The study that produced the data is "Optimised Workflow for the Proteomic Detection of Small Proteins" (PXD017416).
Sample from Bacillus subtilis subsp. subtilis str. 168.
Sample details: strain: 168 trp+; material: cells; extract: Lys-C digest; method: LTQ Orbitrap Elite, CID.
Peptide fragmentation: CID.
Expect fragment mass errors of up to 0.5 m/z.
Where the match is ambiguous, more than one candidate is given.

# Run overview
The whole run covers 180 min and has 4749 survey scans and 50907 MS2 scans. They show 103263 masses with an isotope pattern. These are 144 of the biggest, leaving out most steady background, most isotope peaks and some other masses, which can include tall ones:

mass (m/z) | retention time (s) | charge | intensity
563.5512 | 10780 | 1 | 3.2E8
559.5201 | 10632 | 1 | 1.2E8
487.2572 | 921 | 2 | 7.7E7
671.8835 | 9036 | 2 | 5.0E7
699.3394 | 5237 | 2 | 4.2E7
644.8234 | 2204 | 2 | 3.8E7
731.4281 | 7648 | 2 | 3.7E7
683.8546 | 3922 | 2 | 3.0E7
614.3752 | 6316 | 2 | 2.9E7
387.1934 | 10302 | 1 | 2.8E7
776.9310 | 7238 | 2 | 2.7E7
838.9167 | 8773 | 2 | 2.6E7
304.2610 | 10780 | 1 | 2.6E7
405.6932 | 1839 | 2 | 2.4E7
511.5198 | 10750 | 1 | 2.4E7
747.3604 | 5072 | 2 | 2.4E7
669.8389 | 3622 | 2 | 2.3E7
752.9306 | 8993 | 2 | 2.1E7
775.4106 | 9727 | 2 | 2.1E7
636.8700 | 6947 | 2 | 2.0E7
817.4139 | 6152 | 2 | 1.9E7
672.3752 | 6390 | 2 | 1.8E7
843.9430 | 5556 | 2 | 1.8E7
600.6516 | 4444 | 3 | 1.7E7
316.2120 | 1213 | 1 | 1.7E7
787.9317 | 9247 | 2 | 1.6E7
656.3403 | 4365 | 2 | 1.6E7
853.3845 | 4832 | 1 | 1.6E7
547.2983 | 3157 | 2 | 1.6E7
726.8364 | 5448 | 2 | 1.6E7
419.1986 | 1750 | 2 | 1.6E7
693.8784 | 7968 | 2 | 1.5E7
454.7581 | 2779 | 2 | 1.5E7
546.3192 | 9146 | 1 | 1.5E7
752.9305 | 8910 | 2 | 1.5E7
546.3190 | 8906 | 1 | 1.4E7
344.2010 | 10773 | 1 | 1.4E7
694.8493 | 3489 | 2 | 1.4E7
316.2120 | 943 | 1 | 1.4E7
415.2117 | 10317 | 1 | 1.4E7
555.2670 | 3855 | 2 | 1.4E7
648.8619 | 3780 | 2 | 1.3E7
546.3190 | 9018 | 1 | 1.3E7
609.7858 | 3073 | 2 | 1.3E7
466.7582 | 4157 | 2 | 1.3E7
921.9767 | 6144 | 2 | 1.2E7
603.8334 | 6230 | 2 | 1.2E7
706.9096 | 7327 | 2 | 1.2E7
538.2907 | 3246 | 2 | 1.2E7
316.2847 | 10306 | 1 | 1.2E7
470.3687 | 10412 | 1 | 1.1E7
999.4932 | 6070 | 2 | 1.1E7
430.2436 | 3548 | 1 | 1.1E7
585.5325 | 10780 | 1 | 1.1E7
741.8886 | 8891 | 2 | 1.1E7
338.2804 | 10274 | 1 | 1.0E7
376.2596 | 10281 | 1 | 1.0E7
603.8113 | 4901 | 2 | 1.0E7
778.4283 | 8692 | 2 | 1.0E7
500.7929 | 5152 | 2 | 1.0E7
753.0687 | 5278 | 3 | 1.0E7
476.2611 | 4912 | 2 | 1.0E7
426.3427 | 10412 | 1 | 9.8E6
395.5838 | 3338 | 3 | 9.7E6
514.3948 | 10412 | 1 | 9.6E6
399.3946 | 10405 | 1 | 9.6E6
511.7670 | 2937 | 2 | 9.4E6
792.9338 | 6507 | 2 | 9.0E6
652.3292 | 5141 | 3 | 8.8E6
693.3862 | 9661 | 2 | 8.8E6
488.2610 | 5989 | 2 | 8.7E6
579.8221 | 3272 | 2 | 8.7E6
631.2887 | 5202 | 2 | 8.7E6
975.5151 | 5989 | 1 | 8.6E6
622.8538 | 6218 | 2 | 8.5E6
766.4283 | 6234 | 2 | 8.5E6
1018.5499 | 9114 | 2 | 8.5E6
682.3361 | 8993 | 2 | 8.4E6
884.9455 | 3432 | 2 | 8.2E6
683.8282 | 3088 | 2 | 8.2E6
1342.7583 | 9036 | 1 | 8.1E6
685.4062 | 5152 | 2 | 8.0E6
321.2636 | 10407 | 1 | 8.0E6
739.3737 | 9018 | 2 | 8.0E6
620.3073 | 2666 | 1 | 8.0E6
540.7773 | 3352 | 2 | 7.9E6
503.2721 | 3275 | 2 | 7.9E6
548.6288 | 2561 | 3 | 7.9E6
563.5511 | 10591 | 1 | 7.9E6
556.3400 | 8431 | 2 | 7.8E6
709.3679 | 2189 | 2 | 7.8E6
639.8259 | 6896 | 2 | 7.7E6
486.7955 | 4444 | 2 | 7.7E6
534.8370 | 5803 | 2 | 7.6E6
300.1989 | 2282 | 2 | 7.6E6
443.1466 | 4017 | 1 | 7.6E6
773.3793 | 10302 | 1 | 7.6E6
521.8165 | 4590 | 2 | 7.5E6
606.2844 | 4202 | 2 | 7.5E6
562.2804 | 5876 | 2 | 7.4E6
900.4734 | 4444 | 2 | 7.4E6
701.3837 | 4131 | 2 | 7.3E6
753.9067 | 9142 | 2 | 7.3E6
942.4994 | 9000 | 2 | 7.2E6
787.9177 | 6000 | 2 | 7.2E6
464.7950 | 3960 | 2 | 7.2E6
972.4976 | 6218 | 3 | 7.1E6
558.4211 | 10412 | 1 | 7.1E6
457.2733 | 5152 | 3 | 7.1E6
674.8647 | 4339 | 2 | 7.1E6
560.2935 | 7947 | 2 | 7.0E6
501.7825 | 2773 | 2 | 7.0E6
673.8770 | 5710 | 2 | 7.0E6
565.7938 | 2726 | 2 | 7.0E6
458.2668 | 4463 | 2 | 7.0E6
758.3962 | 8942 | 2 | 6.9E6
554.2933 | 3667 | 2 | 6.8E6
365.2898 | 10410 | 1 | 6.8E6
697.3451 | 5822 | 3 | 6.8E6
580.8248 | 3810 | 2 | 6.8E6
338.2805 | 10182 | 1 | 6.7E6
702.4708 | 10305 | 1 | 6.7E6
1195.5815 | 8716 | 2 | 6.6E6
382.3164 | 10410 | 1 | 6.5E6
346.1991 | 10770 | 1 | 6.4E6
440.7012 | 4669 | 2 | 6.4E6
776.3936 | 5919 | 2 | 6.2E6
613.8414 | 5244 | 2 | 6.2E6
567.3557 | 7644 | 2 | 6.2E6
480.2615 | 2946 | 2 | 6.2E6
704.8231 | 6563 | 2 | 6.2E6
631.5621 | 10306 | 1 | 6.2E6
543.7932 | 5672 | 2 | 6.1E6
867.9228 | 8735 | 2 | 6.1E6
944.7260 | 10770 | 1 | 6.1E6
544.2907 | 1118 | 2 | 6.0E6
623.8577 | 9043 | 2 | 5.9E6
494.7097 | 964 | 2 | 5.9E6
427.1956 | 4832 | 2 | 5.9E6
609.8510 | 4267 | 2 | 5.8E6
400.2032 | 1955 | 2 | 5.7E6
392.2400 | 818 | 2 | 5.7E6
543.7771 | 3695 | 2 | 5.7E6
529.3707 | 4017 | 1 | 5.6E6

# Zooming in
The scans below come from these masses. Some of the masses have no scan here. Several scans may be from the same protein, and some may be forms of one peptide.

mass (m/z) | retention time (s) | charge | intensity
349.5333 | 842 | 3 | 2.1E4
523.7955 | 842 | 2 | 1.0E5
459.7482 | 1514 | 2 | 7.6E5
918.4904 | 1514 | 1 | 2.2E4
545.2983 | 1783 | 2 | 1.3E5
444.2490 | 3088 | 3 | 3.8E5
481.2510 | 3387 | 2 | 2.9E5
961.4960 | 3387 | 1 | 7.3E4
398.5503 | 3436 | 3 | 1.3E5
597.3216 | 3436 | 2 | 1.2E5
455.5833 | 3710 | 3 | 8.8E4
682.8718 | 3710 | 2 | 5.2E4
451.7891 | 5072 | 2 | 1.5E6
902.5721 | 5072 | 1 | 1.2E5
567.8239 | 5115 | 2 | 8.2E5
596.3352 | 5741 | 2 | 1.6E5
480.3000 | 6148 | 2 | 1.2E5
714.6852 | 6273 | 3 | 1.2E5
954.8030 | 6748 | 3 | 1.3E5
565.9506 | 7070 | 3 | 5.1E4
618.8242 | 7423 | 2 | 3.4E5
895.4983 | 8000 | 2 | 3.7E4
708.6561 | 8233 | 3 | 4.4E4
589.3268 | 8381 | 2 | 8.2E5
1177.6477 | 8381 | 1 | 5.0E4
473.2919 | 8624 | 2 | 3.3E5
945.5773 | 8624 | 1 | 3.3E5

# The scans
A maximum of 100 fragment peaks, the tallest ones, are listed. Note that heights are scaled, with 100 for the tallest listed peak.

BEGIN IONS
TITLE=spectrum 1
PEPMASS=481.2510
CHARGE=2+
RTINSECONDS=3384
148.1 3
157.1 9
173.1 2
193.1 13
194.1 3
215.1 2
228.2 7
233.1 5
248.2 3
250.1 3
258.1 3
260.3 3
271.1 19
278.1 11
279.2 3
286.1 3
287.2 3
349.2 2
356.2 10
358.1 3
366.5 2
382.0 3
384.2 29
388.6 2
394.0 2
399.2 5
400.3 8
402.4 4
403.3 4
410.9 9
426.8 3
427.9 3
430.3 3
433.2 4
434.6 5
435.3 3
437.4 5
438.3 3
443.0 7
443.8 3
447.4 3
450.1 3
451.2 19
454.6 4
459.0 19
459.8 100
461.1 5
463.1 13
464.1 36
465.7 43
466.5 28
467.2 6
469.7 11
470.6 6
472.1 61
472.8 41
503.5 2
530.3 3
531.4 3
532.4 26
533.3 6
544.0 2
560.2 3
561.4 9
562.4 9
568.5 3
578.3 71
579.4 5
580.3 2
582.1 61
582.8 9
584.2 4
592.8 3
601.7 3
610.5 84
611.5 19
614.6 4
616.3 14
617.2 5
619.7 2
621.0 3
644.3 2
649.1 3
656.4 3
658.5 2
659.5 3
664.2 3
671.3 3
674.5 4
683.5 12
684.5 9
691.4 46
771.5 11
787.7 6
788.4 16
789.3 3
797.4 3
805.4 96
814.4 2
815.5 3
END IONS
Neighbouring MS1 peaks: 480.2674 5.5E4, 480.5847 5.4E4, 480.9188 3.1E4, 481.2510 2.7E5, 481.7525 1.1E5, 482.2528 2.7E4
Best hit: [Carbamyl]-ININDTTK [fairly confident]
From: Succinate dehydrogenase flavoprotein subunit (sdhA, P08065)
Fragment annotation: y2 = 248.2, y3 = 349.2, y4 = 464.1, y5 = 578.3, y6 = 691.4, y7 = 805.4, b1 = 157.1, b2 = 271.1, b3 = 384.2, y7-NH3 = 788.4, b7-H2O = 797.4, a3 = 356.2, parent-H2O 2+ = 472.1, y5 isotope = 579.4, y7-NH3 isotope = 789.3

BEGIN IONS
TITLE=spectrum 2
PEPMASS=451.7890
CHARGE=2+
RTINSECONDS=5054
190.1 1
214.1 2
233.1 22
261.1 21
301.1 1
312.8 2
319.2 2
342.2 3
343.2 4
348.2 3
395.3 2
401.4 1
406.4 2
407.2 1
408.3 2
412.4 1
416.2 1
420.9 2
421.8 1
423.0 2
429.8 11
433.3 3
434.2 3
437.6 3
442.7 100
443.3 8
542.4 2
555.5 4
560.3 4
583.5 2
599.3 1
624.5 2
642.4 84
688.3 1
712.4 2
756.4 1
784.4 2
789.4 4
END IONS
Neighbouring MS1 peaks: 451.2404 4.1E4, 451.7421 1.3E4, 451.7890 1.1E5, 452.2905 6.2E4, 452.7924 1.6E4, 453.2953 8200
Best hit: LFSIVPVK [confident]
From: Succinate dehydrogenase flavoprotein subunit (sdhA, P08065)
Fragment annotation: y3 = 343.2, y5 = 555.5, y6 = 642.4, y7 = 789.4, b2 = 261.1, b3 = 348.2, b5 = 560.3, y6-H2O = 624.5, b5-H2O = 542.4, a2 = 233.1, a4 = 433.3, parent-H2O 2+ = 442.7

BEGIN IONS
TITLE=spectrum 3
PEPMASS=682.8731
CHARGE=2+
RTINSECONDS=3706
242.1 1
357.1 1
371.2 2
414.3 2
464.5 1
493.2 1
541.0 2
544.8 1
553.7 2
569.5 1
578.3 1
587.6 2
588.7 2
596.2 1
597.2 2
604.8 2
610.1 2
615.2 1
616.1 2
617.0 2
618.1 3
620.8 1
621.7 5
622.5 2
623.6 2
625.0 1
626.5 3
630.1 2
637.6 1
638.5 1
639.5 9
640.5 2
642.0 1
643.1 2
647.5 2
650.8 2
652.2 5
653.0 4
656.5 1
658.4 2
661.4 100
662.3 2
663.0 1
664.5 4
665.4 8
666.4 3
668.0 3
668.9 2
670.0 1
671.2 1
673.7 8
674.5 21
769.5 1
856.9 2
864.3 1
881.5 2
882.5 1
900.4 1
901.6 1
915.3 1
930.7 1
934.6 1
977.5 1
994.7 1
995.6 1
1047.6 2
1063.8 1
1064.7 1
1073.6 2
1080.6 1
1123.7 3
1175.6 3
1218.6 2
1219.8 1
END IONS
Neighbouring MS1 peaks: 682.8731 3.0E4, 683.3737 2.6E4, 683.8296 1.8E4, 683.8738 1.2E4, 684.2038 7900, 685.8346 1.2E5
Best hit: IQELMERFK[Carbamyl]K [fairly confident]
From: Succinate dehydrogenase flavoprotein subunit (sdhA, P08065)
Fragment annotation: y4 = 621.7, y6 = 881.5, y8 = 1123.7, y9 2+ = 626.5, y4 isotope = 622.5

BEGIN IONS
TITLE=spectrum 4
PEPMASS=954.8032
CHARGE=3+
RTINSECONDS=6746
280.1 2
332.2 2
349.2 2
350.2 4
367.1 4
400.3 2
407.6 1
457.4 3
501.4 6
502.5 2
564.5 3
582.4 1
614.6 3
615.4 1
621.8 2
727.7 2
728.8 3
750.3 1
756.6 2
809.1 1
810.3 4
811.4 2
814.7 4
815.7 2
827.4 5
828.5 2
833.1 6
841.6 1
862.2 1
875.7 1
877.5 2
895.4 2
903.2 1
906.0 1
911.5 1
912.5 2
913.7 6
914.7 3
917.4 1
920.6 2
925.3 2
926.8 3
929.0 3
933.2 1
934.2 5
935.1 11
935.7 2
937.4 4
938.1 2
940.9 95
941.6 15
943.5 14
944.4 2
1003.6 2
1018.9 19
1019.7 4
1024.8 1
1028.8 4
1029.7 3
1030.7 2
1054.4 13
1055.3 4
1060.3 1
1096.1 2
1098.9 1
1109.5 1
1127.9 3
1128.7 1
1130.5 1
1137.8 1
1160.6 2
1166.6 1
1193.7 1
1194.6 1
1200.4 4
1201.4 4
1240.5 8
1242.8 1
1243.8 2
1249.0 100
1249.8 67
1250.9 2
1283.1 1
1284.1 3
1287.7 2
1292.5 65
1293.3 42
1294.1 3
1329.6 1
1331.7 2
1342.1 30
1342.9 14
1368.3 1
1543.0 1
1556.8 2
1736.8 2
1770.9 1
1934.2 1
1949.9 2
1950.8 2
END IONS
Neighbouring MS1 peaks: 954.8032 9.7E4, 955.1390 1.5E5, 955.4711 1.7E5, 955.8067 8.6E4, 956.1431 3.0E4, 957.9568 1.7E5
Best hit: [Carbamyl]-HVSPYEAPEFEYQDVDVSLITPRK [fairly confident]
From: Succinate dehydrogenase flavoprotein subunit (sdhA, P08065)
Fragment annotation: y4 = 501.4, y5 = 614.6, y6 = 727.7, y7 = 814.7, y8 = 913.7, y8 2+ = 457.4, y9 = 1028.8, y10 = 1127.9, y10 2+ = 564.5, y17 2+ = 1018.9, y18 2+ = 1054.4, y20 2+ = 1200.4, y21 2+ = 1249.0, y22 2+ = 1292.5, y23 2+ = 1342.1, b3 = 367.1, b7 = 827.4, b16 = 1949.9, y4 isotope = 502.5, y5 isotope = 615.4, y7 isotope = 815.7, b7 isotope = 828.5, y8 isotope = 914.7, y9 isotope = 1029.7, y10 isotope = 1128.7, b16 isotope = 1950.8

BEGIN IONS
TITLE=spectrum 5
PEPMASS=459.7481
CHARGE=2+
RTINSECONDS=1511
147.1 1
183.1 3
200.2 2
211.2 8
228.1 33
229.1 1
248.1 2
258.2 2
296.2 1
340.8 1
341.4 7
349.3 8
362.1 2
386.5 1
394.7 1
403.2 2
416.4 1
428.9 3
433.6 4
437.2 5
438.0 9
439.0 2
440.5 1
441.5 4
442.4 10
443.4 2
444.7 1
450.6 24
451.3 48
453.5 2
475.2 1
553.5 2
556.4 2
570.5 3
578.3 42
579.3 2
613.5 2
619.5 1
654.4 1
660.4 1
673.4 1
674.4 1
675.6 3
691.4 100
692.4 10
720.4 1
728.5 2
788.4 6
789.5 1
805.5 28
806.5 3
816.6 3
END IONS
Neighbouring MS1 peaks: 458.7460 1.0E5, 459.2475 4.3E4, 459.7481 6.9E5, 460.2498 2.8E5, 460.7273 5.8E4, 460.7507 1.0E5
Relative to scan 1, the neutral mass is about 43.01 Da lighter. Recurring here: that scan's y3, y5, y6 and y7. Moved by the same mass: that scan's b2 to 228.1, b3 to 341.4.
Best hit: ININDTTK [confident]
From: Succinate dehydrogenase flavoprotein subunit (sdhA, P08065)
Fragment annotation: y3 = 349.3, y5 = 578.3, y6 = 691.4, y7 = 805.5, b2 = 228.1, b3 = 341.4, b5 = 570.5, y7-NH3 = 788.4, b2-NH3 = 211.2, b4-H2O = 437.2, b4-NH3 = 438.0, parent-H2O 2+ = 450.6, b4-NH3 isotope = 439.0, y5 isotope = 579.3, y6 isotope = 692.4, y7-NH3 isotope = 789.5, y7 isotope = 806.5

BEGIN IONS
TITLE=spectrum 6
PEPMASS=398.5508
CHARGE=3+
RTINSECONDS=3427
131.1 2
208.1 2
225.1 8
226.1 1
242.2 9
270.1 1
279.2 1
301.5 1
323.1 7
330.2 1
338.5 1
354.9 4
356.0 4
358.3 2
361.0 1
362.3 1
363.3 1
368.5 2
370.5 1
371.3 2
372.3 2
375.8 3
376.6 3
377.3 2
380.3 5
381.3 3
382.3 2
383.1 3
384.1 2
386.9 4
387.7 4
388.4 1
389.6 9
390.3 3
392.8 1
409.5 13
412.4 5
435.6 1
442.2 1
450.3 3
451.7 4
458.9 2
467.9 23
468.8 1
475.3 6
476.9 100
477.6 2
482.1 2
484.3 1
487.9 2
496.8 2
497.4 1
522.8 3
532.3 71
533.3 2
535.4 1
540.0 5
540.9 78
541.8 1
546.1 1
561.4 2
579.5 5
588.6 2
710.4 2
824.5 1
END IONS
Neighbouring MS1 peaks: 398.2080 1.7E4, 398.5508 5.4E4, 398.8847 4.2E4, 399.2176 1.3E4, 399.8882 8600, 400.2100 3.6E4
Best hit: IQELMERFK [confident]
From: Succinate dehydrogenase flavoprotein subunit (sdhA, P08065)
Fragment annotation: y3 = 450.3, y4 = 579.5, y6 2+ = 412.4, y7 2+ = 476.9, y8 2+ = 540.9, b2 = 242.2, b3 = 371.3, y7-H2O 2+ = 467.9, b2-NH3 = 225.1

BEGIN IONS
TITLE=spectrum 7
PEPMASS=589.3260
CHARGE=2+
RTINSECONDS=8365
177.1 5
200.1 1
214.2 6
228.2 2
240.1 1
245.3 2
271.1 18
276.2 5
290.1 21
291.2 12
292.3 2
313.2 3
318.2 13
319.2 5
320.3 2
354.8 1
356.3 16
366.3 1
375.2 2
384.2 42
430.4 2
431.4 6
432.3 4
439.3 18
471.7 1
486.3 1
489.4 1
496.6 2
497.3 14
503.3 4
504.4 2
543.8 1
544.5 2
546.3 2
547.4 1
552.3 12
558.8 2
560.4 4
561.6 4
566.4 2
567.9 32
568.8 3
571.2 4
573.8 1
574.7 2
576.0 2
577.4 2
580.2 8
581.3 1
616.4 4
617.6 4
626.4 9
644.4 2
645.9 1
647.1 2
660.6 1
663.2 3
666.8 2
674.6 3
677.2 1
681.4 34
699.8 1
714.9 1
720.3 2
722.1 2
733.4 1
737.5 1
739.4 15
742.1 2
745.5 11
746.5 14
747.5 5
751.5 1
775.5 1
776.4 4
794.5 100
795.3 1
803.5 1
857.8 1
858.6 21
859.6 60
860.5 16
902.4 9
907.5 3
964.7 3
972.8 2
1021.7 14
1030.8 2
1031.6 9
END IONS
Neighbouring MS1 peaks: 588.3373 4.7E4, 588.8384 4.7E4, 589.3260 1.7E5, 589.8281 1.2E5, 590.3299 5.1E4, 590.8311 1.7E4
Best hit: [Carbamyl]-LGGIIEIYEK [fairly confident]
From: Succinate dehydrogenase flavoprotein subunit (sdhA, P08065)
Fragment annotation: y2 = 276.2, y3 = 439.3, y4 = 552.3, y5 = 681.4, y6 = 794.5, y7 = 907.5, y8 = 964.7, y9 = 1021.7, b2 = 214.2, b3 = 271.1, b4 = 384.2, b5 = 497.3, b6 = 626.4, b7 = 739.4, b8 = 902.4, b9 = 1031.6, y6-H2O = 776.4, a4 = 356.3, y6 isotope = 795.3

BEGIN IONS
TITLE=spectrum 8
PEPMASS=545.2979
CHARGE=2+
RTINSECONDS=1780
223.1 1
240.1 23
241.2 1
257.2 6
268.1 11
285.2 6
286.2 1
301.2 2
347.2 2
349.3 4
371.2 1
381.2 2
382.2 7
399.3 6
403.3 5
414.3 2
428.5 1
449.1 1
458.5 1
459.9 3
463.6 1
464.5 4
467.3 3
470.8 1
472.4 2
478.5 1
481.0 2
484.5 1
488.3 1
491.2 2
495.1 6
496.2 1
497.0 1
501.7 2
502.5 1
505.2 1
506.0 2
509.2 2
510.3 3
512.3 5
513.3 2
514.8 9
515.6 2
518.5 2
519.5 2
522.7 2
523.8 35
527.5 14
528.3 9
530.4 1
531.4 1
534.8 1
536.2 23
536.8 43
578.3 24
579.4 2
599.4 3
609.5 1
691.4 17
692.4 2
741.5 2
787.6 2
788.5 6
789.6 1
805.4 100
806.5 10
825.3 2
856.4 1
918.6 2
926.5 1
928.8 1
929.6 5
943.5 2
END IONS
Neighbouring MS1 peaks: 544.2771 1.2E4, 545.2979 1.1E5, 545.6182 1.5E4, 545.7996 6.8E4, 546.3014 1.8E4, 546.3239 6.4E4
Compared with scan 1, this peptide measures about 128.09 Da heavier. The peaks in common include scan 1's y3, y5, y6 and y7. Shifted by that mass: scan 1's b1 to 285.2 (b2 here), b2 to 399.3 (b3 here), b3 to 512.3 (b4 here).
Best hit: K[Carbamyl]ININDTTK [tentative] or [Carbamyl]-KININDTTK [doubtful]
From: Succinate dehydrogenase flavoprotein subunit (sdhA, P08065)
Fragment annotation, taking the likeliest candidate: y3 = 349.3, y5 = 578.3, y6 = 691.4, y7 = 805.4, y7 2+ = 403.3, y8 = 918.6, y8 2+ = 459.9, b2 = 285.2, b3 = 399.3, b4 = 512.3, b8 = 943.5, y7-NH3 = 788.5, b2-NH3 = 268.1, b3-NH3 = 382.2, a2 = 257.2, parent-H2O 2+ = 536.2, b4 isotope = 513.3, y5 isotope = 579.4, y6 isotope = 692.4, y7-NH3 isotope = 789.6, y7 isotope = 806.5

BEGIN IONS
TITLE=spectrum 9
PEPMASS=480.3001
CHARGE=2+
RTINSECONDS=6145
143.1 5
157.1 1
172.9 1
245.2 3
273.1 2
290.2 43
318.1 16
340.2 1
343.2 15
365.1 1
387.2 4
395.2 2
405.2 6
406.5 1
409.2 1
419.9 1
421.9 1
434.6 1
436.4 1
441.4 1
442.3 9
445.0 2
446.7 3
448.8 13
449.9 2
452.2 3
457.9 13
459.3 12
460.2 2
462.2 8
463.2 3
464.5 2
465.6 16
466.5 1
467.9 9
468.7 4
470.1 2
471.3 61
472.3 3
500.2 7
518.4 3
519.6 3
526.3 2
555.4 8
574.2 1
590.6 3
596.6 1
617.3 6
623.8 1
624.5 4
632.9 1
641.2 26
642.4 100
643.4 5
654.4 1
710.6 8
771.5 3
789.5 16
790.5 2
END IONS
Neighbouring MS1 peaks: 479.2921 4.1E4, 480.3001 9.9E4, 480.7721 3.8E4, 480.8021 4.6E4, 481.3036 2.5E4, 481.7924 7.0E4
Against scan 2, the neutral mass is about 57.02 Da heavier. Shared peaks include scan 2's y3, y5, y6 and y7. Shifted by that mass: scan 2's b2 to 318.1, b3 to 405.2, b5 to 617.3.
Best hit: [Carbamidomethyl]-LFSIVPVK [leaning]
From: Succinate dehydrogenase flavoprotein subunit (sdhA, P08065), if the peptide is right
Fragment annotation: y3 = 343.2, y4 = 442.3, y5 = 555.4, y6 = 642.4, y7 = 789.5, y7 2+ = 395.2, b2 = 318.1, b3 = 405.2, b4 = 518.4, b5 = 617.3, y6-H2O = 624.5, y7-H2O = 771.5, b3-H2O = 387.2, b4-H2O = 500.2, a1 = 143.1, a2 = 290.2, parent-H2O 2+ = 471.3, y6 isotope = 643.4, y7 isotope = 790.5

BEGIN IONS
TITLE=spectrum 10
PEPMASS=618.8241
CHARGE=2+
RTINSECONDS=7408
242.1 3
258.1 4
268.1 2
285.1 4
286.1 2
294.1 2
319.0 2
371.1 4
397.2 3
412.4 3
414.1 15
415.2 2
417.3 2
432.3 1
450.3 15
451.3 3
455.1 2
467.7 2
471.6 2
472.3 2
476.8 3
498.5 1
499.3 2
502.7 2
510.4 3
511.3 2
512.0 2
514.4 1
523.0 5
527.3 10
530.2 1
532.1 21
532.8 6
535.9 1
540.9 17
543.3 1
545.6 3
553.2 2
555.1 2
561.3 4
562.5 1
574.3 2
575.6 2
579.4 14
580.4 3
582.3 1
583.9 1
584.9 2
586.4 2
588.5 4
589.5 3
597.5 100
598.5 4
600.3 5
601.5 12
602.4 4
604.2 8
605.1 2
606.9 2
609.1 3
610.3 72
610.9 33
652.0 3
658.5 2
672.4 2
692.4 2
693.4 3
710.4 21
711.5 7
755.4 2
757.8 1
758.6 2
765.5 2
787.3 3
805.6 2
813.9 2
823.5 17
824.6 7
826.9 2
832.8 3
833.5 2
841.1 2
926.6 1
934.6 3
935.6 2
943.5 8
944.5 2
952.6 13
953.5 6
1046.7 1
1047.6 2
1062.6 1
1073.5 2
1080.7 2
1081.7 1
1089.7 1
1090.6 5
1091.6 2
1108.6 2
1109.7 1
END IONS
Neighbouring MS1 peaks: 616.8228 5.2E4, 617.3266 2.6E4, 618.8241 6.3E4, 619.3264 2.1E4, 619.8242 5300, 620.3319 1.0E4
Relative to scan 6, this peptide measures about 43.00 Da heavier. The peaks in common include scan 6's y3, y4, y7 2+ and y8 2+. Moved by the same mass: that scan's b2 to 285.1, b3 to 414.1.
Best hit: [Carbamyl]-IQELMERFK [fairly confident]
From: Succinate dehydrogenase flavoprotein subunit (sdhA, P08065)
Fragment annotation: y3 = 450.3, y4 = 579.4, y5 = 710.4, y6 = 823.5, y7 = 952.6, y7 2+ = 476.8, y8 2+ = 540.9, b2 = 285.1, b3 = 414.1, b4 = 527.3, b5 = 658.5, b6 = 787.3, b7 = 943.5, b8 = 1090.6, y4-H2O = 561.3, y5-H2O = 692.4, y5-NH3 = 693.4, y8-H2O 2+ = 532.1, b3-NH3 = 397.2, parent-H2O 2+ = 610.3, b3 isotope = 415.2, y3 isotope = 451.3, y4-H2O isotope = 562.5, y4 isotope = 580.4, y5 isotope = 711.5, y6 isotope = 824.6, b7 isotope = 944.5, y7 isotope = 953.5, b8 isotope = 1091.6

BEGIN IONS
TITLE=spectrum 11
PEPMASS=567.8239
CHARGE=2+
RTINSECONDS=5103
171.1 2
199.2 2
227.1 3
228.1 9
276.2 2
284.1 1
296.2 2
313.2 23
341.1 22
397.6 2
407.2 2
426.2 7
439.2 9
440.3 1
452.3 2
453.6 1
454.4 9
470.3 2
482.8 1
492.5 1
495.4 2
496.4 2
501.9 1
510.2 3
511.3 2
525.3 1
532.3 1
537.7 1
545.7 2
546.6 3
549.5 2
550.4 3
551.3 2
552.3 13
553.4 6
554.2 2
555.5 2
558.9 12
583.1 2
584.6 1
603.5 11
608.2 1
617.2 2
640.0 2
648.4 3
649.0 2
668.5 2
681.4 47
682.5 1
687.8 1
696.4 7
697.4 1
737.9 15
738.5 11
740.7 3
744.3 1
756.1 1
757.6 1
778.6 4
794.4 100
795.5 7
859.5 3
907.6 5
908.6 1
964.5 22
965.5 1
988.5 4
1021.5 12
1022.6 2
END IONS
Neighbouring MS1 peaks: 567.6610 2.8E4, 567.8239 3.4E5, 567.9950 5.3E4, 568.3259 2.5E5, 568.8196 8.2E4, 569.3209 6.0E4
Against scan 7, the neutral mass is about 43.00 Da lighter. Shared peaks include that scan's y3, y4, y5, y6, y7, y8 and y9. Moved by the same mass: that scan's b2 to 171.1, b3 to 228.1, b7 to 696.4, b8 to 859.5, b9 to 988.5.
Best hit: LGGIIEIYEK [confident]
From: Succinate dehydrogenase flavoprotein subunit (sdhA, P08065)
Fragment annotation: y3 = 439.2, y4 = 552.3, y5 = 681.4, y6 = 794.4, y7 = 907.6, y8 = 964.5, y9 = 1021.5, b2 = 171.1, b3 = 228.1, b7 = 696.4, b8 = 859.5, b9 = 988.5, a4 = 313.2, a5 = 426.2, a7 = 668.5, b4 or y5 2+ = 341.1, b5 or y7 2+ = 454.4, parent-H2O 2+ = 558.9, y3 isotope = 440.3, y5 isotope = 682.5, b7 isotope = 697.4, y6 isotope = 795.5, y7 isotope = 908.6, y8 isotope = 965.5, y9 isotope = 1022.6

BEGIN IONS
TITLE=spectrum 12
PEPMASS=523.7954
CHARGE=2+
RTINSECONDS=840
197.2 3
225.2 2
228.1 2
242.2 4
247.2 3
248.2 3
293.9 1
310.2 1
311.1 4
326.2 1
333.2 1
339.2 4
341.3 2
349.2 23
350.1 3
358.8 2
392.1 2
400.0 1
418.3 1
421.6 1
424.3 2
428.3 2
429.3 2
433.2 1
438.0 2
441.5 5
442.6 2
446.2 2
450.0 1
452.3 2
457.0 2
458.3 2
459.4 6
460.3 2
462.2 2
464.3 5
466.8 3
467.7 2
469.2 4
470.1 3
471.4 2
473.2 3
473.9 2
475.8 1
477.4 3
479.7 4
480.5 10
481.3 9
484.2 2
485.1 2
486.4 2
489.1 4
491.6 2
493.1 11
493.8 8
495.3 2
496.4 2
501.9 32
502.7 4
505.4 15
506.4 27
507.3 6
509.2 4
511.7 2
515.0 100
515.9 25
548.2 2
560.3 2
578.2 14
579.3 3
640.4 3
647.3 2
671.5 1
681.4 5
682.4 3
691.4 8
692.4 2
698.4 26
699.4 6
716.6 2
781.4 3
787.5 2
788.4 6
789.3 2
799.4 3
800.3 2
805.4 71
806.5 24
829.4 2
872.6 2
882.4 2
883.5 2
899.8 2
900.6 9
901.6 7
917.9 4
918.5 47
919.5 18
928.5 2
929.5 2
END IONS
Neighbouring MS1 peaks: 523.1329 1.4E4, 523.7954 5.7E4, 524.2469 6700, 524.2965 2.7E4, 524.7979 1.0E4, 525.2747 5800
Against scan 5, this peptide measures about 128.09 Da heavier. The peaks in common include that scan's y3, y5, y6 and y7. Moved by the same mass: that scan's b5 to 698.4 (b6 here).
Best hit: KININDTTK [confident]
From: Succinate dehydrogenase flavoprotein subunit (sdhA, P08065)
Fragment annotation: y2 = 248.2, y3 = 349.2, y4 = 464.3, y5 = 578.2, y6 = 691.4, y7 = 805.4, y8 = 918.5, b2 = 242.2, b6 = 698.4, b7 = 799.4, b8 = 900.6, y7-H2O = 787.5, y7-NH3 = 788.4, b3-NH3 = 339.2, b4-NH3 = 452.3, b6-NH3 = 681.4, b7-H2O = 781.4, parent-H2O 2+ = 515.0, y3 isotope = 350.1, y5 isotope = 579.3, b6-NH3 isotope = 682.4, y6 isotope = 692.4, b6 isotope = 699.4, y7-NH3 isotope = 789.3, b7 isotope = 800.3, y7 isotope = 806.5, y8 isotope = 919.5

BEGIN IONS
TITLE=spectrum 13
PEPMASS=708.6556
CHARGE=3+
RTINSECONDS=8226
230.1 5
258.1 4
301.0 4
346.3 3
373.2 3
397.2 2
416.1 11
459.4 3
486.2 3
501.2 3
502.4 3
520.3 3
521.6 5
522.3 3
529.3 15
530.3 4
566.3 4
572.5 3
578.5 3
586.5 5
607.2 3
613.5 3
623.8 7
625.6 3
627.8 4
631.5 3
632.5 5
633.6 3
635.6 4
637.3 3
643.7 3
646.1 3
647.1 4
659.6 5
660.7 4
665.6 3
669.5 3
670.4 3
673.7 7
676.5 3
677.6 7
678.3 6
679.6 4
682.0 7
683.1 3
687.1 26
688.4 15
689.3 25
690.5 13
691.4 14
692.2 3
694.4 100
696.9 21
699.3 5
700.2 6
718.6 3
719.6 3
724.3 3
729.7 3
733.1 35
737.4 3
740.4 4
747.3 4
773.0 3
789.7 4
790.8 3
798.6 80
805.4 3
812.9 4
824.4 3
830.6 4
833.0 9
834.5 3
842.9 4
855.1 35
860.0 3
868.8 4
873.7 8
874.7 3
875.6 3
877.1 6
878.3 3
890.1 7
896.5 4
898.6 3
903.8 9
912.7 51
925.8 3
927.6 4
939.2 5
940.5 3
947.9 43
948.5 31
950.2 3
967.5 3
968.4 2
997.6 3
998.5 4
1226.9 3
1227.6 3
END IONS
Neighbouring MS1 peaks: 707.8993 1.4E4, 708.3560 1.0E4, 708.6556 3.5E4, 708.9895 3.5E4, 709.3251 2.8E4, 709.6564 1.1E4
Best hit: [Carbamyl]-WADIMSMDGTENAYVLHK [fairly confident]
From: Succinate dehydrogenase flavoprotein subunit (sdhA, P08065)
Fragment annotation: y3 = 397.2, y12 2+ = 689.3, y13 2+ = 733.1, y14 2+ = 798.6, y15 2+ = 855.1, y16 2+ = 912.7, y17 2+ = 947.9, b1 = 230.1, b3 = 416.1, b4 = 529.3, b6 = 747.3, y16-H2O 2+ or y16-NH3 2+ = 903.8, b4 isotope = 530.3

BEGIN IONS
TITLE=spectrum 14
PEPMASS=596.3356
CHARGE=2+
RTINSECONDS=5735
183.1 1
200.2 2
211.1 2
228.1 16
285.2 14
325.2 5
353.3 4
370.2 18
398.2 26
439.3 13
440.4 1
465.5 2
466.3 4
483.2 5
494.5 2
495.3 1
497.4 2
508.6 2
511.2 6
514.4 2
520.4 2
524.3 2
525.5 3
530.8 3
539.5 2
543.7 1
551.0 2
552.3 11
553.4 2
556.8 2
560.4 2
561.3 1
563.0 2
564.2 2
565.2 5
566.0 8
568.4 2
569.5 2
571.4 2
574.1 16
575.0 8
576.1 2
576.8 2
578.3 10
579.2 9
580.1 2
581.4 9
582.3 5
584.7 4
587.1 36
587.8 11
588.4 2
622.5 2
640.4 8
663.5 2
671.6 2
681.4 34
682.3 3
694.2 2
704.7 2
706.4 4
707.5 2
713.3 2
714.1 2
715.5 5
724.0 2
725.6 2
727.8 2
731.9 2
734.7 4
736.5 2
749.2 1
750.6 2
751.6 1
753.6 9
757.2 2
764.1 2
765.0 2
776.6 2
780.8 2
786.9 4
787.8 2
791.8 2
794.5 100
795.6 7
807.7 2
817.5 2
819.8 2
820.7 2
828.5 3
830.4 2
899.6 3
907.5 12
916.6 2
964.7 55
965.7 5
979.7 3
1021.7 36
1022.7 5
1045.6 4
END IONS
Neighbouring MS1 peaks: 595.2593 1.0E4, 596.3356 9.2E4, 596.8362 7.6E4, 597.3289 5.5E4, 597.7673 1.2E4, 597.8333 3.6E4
Compared with scan 11, this peptide measures about 57.02 Da heavier. The peaks in common include scan 11's y3, y4, y5, y6, y7, y8 and y9. Moved by the same mass: scan 11's b2 to 228.1, b3 to 285.2, b7 to 753.6, b8 to 916.6, b9 to 1045.6.
Best hit: [Carbamidomethyl]-LGGIIEIYEK [leaning]
From: Succinate dehydrogenase flavoprotein subunit (sdhA, P08065), if the peptide is right
Fragment annotation: y3 = 439.3, y4 = 552.3, y5 = 681.4, y6 = 794.5, y7 = 907.5, y8 = 964.7, y9 = 1021.7, b2 = 228.1, b3 = 285.2, b4 = 398.2, b6 = 640.4, b7 = 753.6, b8 = 916.6, b9 = 1045.6, b6-H2O = 622.5, a4 = 370.2, parent-H2O 2+ = 587.1, y3 isotope = 440.4, y4 isotope = 553.4, y5 isotope = 682.3, y6 isotope = 795.6, y8 isotope = 965.7, y9 isotope = 1022.7

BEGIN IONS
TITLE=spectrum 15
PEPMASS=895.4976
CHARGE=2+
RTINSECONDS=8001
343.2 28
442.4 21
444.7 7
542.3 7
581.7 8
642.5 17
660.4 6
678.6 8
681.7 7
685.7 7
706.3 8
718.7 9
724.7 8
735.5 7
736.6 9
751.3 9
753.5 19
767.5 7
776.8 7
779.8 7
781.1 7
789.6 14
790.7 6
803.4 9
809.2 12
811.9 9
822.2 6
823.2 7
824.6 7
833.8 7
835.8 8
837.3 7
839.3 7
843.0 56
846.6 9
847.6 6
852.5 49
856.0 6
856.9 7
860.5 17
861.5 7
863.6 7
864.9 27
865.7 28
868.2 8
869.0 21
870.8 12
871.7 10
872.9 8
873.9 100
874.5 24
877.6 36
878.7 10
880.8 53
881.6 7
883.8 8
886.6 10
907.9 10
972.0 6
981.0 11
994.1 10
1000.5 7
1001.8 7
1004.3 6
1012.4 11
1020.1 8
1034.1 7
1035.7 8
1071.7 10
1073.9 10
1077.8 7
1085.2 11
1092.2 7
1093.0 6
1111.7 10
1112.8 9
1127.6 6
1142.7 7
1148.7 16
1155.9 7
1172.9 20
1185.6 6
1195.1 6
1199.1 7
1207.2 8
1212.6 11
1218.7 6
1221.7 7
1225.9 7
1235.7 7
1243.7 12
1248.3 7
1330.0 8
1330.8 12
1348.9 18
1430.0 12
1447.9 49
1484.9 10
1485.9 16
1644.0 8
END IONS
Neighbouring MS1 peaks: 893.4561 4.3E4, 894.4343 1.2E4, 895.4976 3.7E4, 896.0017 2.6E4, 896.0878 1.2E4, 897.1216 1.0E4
Compared with scan 2, this peptide measures about 887.42 Da heavier. Shared peaks include that scan's y3, y6 and y7. Shifted by that mass: that scan's b2 to 1148.7 (b11 here), b3 to 1235.7 (b12 here), b5 to 1447.9 (b14 here).
Best hit: AAESGMAVK[Carbamyl]LFSIVPVK [fairly confident]
From: Succinate dehydrogenase flavoprotein subunit (sdhA, P08065)
Fragment annotation: y3 = 343.2, y4 = 442.4, y6 = 642.5, y7 = 789.6, y9 = 1073.9, y10 = 1172.9, y15 2+ = 824.6, b11 = 1148.7, b12 = 1235.7, b13 = 1348.9, b14 = 1447.9, b14 2+ = 724.7, b16 = 1644.0, y10-NH3 = 1155.9, y11-H2O = 1225.9, b12-NH3 = 1218.7, b13-H2O = 1330.8, parent-H2O 2+ = 886.6, y7 isotope = 790.7

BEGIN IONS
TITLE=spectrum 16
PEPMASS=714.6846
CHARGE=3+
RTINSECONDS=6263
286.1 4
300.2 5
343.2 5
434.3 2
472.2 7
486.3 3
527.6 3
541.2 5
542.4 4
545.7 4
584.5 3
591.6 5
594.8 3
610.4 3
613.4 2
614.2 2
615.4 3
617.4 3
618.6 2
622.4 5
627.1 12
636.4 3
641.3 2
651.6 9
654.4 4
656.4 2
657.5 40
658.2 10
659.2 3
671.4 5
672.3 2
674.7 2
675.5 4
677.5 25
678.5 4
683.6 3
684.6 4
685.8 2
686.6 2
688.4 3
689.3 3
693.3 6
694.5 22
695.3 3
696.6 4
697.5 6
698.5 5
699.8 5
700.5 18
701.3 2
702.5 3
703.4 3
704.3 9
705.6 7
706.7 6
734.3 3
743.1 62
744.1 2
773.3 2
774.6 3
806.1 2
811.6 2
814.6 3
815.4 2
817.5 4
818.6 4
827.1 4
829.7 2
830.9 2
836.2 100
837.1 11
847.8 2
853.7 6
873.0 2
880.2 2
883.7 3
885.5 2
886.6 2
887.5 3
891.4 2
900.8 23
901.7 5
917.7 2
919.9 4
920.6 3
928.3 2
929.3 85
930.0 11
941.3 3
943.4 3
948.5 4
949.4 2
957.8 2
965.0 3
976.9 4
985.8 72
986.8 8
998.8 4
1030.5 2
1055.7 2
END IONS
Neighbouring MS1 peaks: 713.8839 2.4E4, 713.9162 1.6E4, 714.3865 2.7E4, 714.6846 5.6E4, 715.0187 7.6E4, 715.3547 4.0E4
Best hit: [Carbamyl]-ELGEWMTANVTVVRHNDK [fairly confident]
From: Succinate dehydrogenase flavoprotein subunit (sdhA, P08065)
Fragment annotation: y11 2+ = 627.1, y12 2+ = 677.5, y13 2+ = 743.1, y14 2+ = 836.2, y15 2+ = 900.8, y16 2+ = 929.3, y17 2+ = 985.8, y17 3+ = 657.5, b2 = 286.1, b3 = 343.2, b4 = 472.2, b5 = 658.2, y17-H2O 3+ or y5-H2O = 651.6, b5 isotope = 659.2

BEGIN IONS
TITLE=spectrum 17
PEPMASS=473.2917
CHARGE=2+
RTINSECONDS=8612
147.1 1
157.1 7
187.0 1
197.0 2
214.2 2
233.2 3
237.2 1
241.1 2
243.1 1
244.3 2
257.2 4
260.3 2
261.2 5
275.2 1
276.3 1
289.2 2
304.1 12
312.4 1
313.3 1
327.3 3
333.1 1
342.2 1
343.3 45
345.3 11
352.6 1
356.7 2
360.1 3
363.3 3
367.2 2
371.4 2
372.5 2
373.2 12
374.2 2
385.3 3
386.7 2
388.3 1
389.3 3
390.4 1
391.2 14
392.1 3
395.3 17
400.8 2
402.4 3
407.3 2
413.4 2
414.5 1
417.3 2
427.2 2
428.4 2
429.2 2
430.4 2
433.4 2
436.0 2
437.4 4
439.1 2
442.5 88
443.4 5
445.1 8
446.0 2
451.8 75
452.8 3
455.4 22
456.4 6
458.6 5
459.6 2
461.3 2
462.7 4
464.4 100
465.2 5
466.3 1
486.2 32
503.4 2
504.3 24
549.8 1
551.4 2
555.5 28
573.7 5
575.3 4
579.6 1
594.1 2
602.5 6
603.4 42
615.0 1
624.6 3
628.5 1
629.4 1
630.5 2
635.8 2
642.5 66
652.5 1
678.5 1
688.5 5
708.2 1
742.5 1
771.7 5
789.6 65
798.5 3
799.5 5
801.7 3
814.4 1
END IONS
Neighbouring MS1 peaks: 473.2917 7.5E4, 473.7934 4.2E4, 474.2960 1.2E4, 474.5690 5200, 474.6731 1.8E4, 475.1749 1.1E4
Against scan 2, this peptide measures about 43.01 Da heavier. Recurring here: that scan's y3, y5, y6 and y7. Moved by the same mass: scan 2's b2 to 304.1, b3 to 391.2, b5 to 603.4.
Best hit: [Carbamyl]-LFSIVPVK [fairly confident]
From: Succinate dehydrogenase flavoprotein subunit (sdhA, P08065)
Fragment annotation: y3 = 343.3, y4 = 442.5, y5 = 555.5, y6 = 642.5, y7 = 789.6, y7 2+ = 395.3, b1 = 157.1, b2 = 304.1, b3 = 391.2, b4 = 504.3, b5 = 603.4, b7 = 799.5, b3-H2O = 373.2, b4-H2O = 486.2, a3 = 363.3, parent-H2O 2+ = 464.4, b3-H2O isotope = 374.2, b3 isotope = 392.1, y4 isotope = 443.4

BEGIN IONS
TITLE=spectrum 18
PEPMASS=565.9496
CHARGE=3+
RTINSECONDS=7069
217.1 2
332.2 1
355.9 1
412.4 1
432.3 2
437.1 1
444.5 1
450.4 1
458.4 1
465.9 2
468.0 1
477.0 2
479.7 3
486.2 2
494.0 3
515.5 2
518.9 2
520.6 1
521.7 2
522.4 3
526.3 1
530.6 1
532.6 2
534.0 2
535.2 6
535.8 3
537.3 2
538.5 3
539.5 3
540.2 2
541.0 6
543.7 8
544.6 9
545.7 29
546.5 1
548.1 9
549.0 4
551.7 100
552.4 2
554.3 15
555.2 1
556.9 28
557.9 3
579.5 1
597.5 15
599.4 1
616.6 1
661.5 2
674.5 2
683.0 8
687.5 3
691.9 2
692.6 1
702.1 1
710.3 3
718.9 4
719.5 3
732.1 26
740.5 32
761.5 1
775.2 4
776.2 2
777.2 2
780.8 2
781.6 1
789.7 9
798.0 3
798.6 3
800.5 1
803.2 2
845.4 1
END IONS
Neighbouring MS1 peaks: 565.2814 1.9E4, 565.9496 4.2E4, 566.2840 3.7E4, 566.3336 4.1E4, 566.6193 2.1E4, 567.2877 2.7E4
Best hit: TDDK[Carbamyl]IQELMERFK [leaning] or [Carbamyl]-TDDKIQELMERFK [doubtful]
From: Succinate dehydrogenase flavoprotein subunit (sdhA, P08065)
Fragment annotation, taking the likeliest candidate: y5 = 710.3, y8 2+ = 541.0, y9 2+ = 597.5, y10 2+ = 683.0, y11 2+ = 740.5, y12 2+ = 798.0, b2 = 217.1, b4-NH3 = 486.2

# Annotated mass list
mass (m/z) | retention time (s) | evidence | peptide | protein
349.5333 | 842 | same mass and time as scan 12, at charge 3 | KININDTTK | sdhA
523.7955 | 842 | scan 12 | KININDTTK | sdhA
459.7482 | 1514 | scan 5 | ININDTTK | sdhA
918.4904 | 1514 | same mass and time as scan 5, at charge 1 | ININDTTK | sdhA
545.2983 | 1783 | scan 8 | K[Carbamyl]ININDTTK (site uncertain) | sdhA
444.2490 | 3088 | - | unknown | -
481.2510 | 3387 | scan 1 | [Carbamyl]-ININDTTK | sdhA
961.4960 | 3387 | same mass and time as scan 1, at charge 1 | [Carbamyl]-ININDTTK | sdhA
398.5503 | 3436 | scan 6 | IQELMERFK | sdhA
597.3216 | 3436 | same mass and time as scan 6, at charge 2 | IQELMERFK | sdhA
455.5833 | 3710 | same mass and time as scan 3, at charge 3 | IQELMERFK[Carbamyl]K | sdhA
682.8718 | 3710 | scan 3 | IQELMERFK[Carbamyl]K | sdhA
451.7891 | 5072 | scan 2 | LFSIVPVK | sdhA
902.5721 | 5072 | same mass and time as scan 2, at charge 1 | LFSIVPVK | sdhA
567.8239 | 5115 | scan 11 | LGGIIEIYEK | sdhA
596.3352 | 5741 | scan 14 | [Carbamidomethyl]-LGGIIEIYEK (uncertain) | sdhA, if the peptide is right
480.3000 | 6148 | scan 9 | [Carbamidomethyl]-LFSIVPVK (uncertain) | sdhA, if the peptide is right
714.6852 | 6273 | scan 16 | [Carbamyl]-ELGEWMTANVTVVRHNDK | sdhA
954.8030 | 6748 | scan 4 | [Carbamyl]-HVSPYEAPEFEYQDVDVSLITPRK | sdhA
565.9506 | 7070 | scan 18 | TDDK[Carbamyl]IQELMERFK (site uncertain) | sdhA
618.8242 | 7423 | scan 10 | [Carbamyl]-IQELMERFK | sdhA
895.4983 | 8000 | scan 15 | AAESGMAVK[Carbamyl]LFSIVPVK | sdhA
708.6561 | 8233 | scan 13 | [Carbamyl]-WADIMSMDGTENAYVLHK | sdhA
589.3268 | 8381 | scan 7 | [Carbamyl]-LGGIIEIYEK | sdhA
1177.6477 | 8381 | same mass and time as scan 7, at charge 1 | [Carbamyl]-LGGIIEIYEK | sdhA
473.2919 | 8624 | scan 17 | [Carbamyl]-LFSIVPVK | sdhA
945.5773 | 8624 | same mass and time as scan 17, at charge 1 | [Carbamyl]-LFSIVPVK | sdhA

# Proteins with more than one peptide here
- Scans 1, 2, 3, 4, 5, 6, 7, 8, 10, 11, 12, 13, 15, 16, 17 and 18: 11 peptides of Succinate dehydrogenase flavoprotein subunit (sdhA, P08065). These scans cover residues 22-38, 325-334, 436-471, 475-496 and 553-576 of its 586 residues. Scans 9 and 14 may belong here too.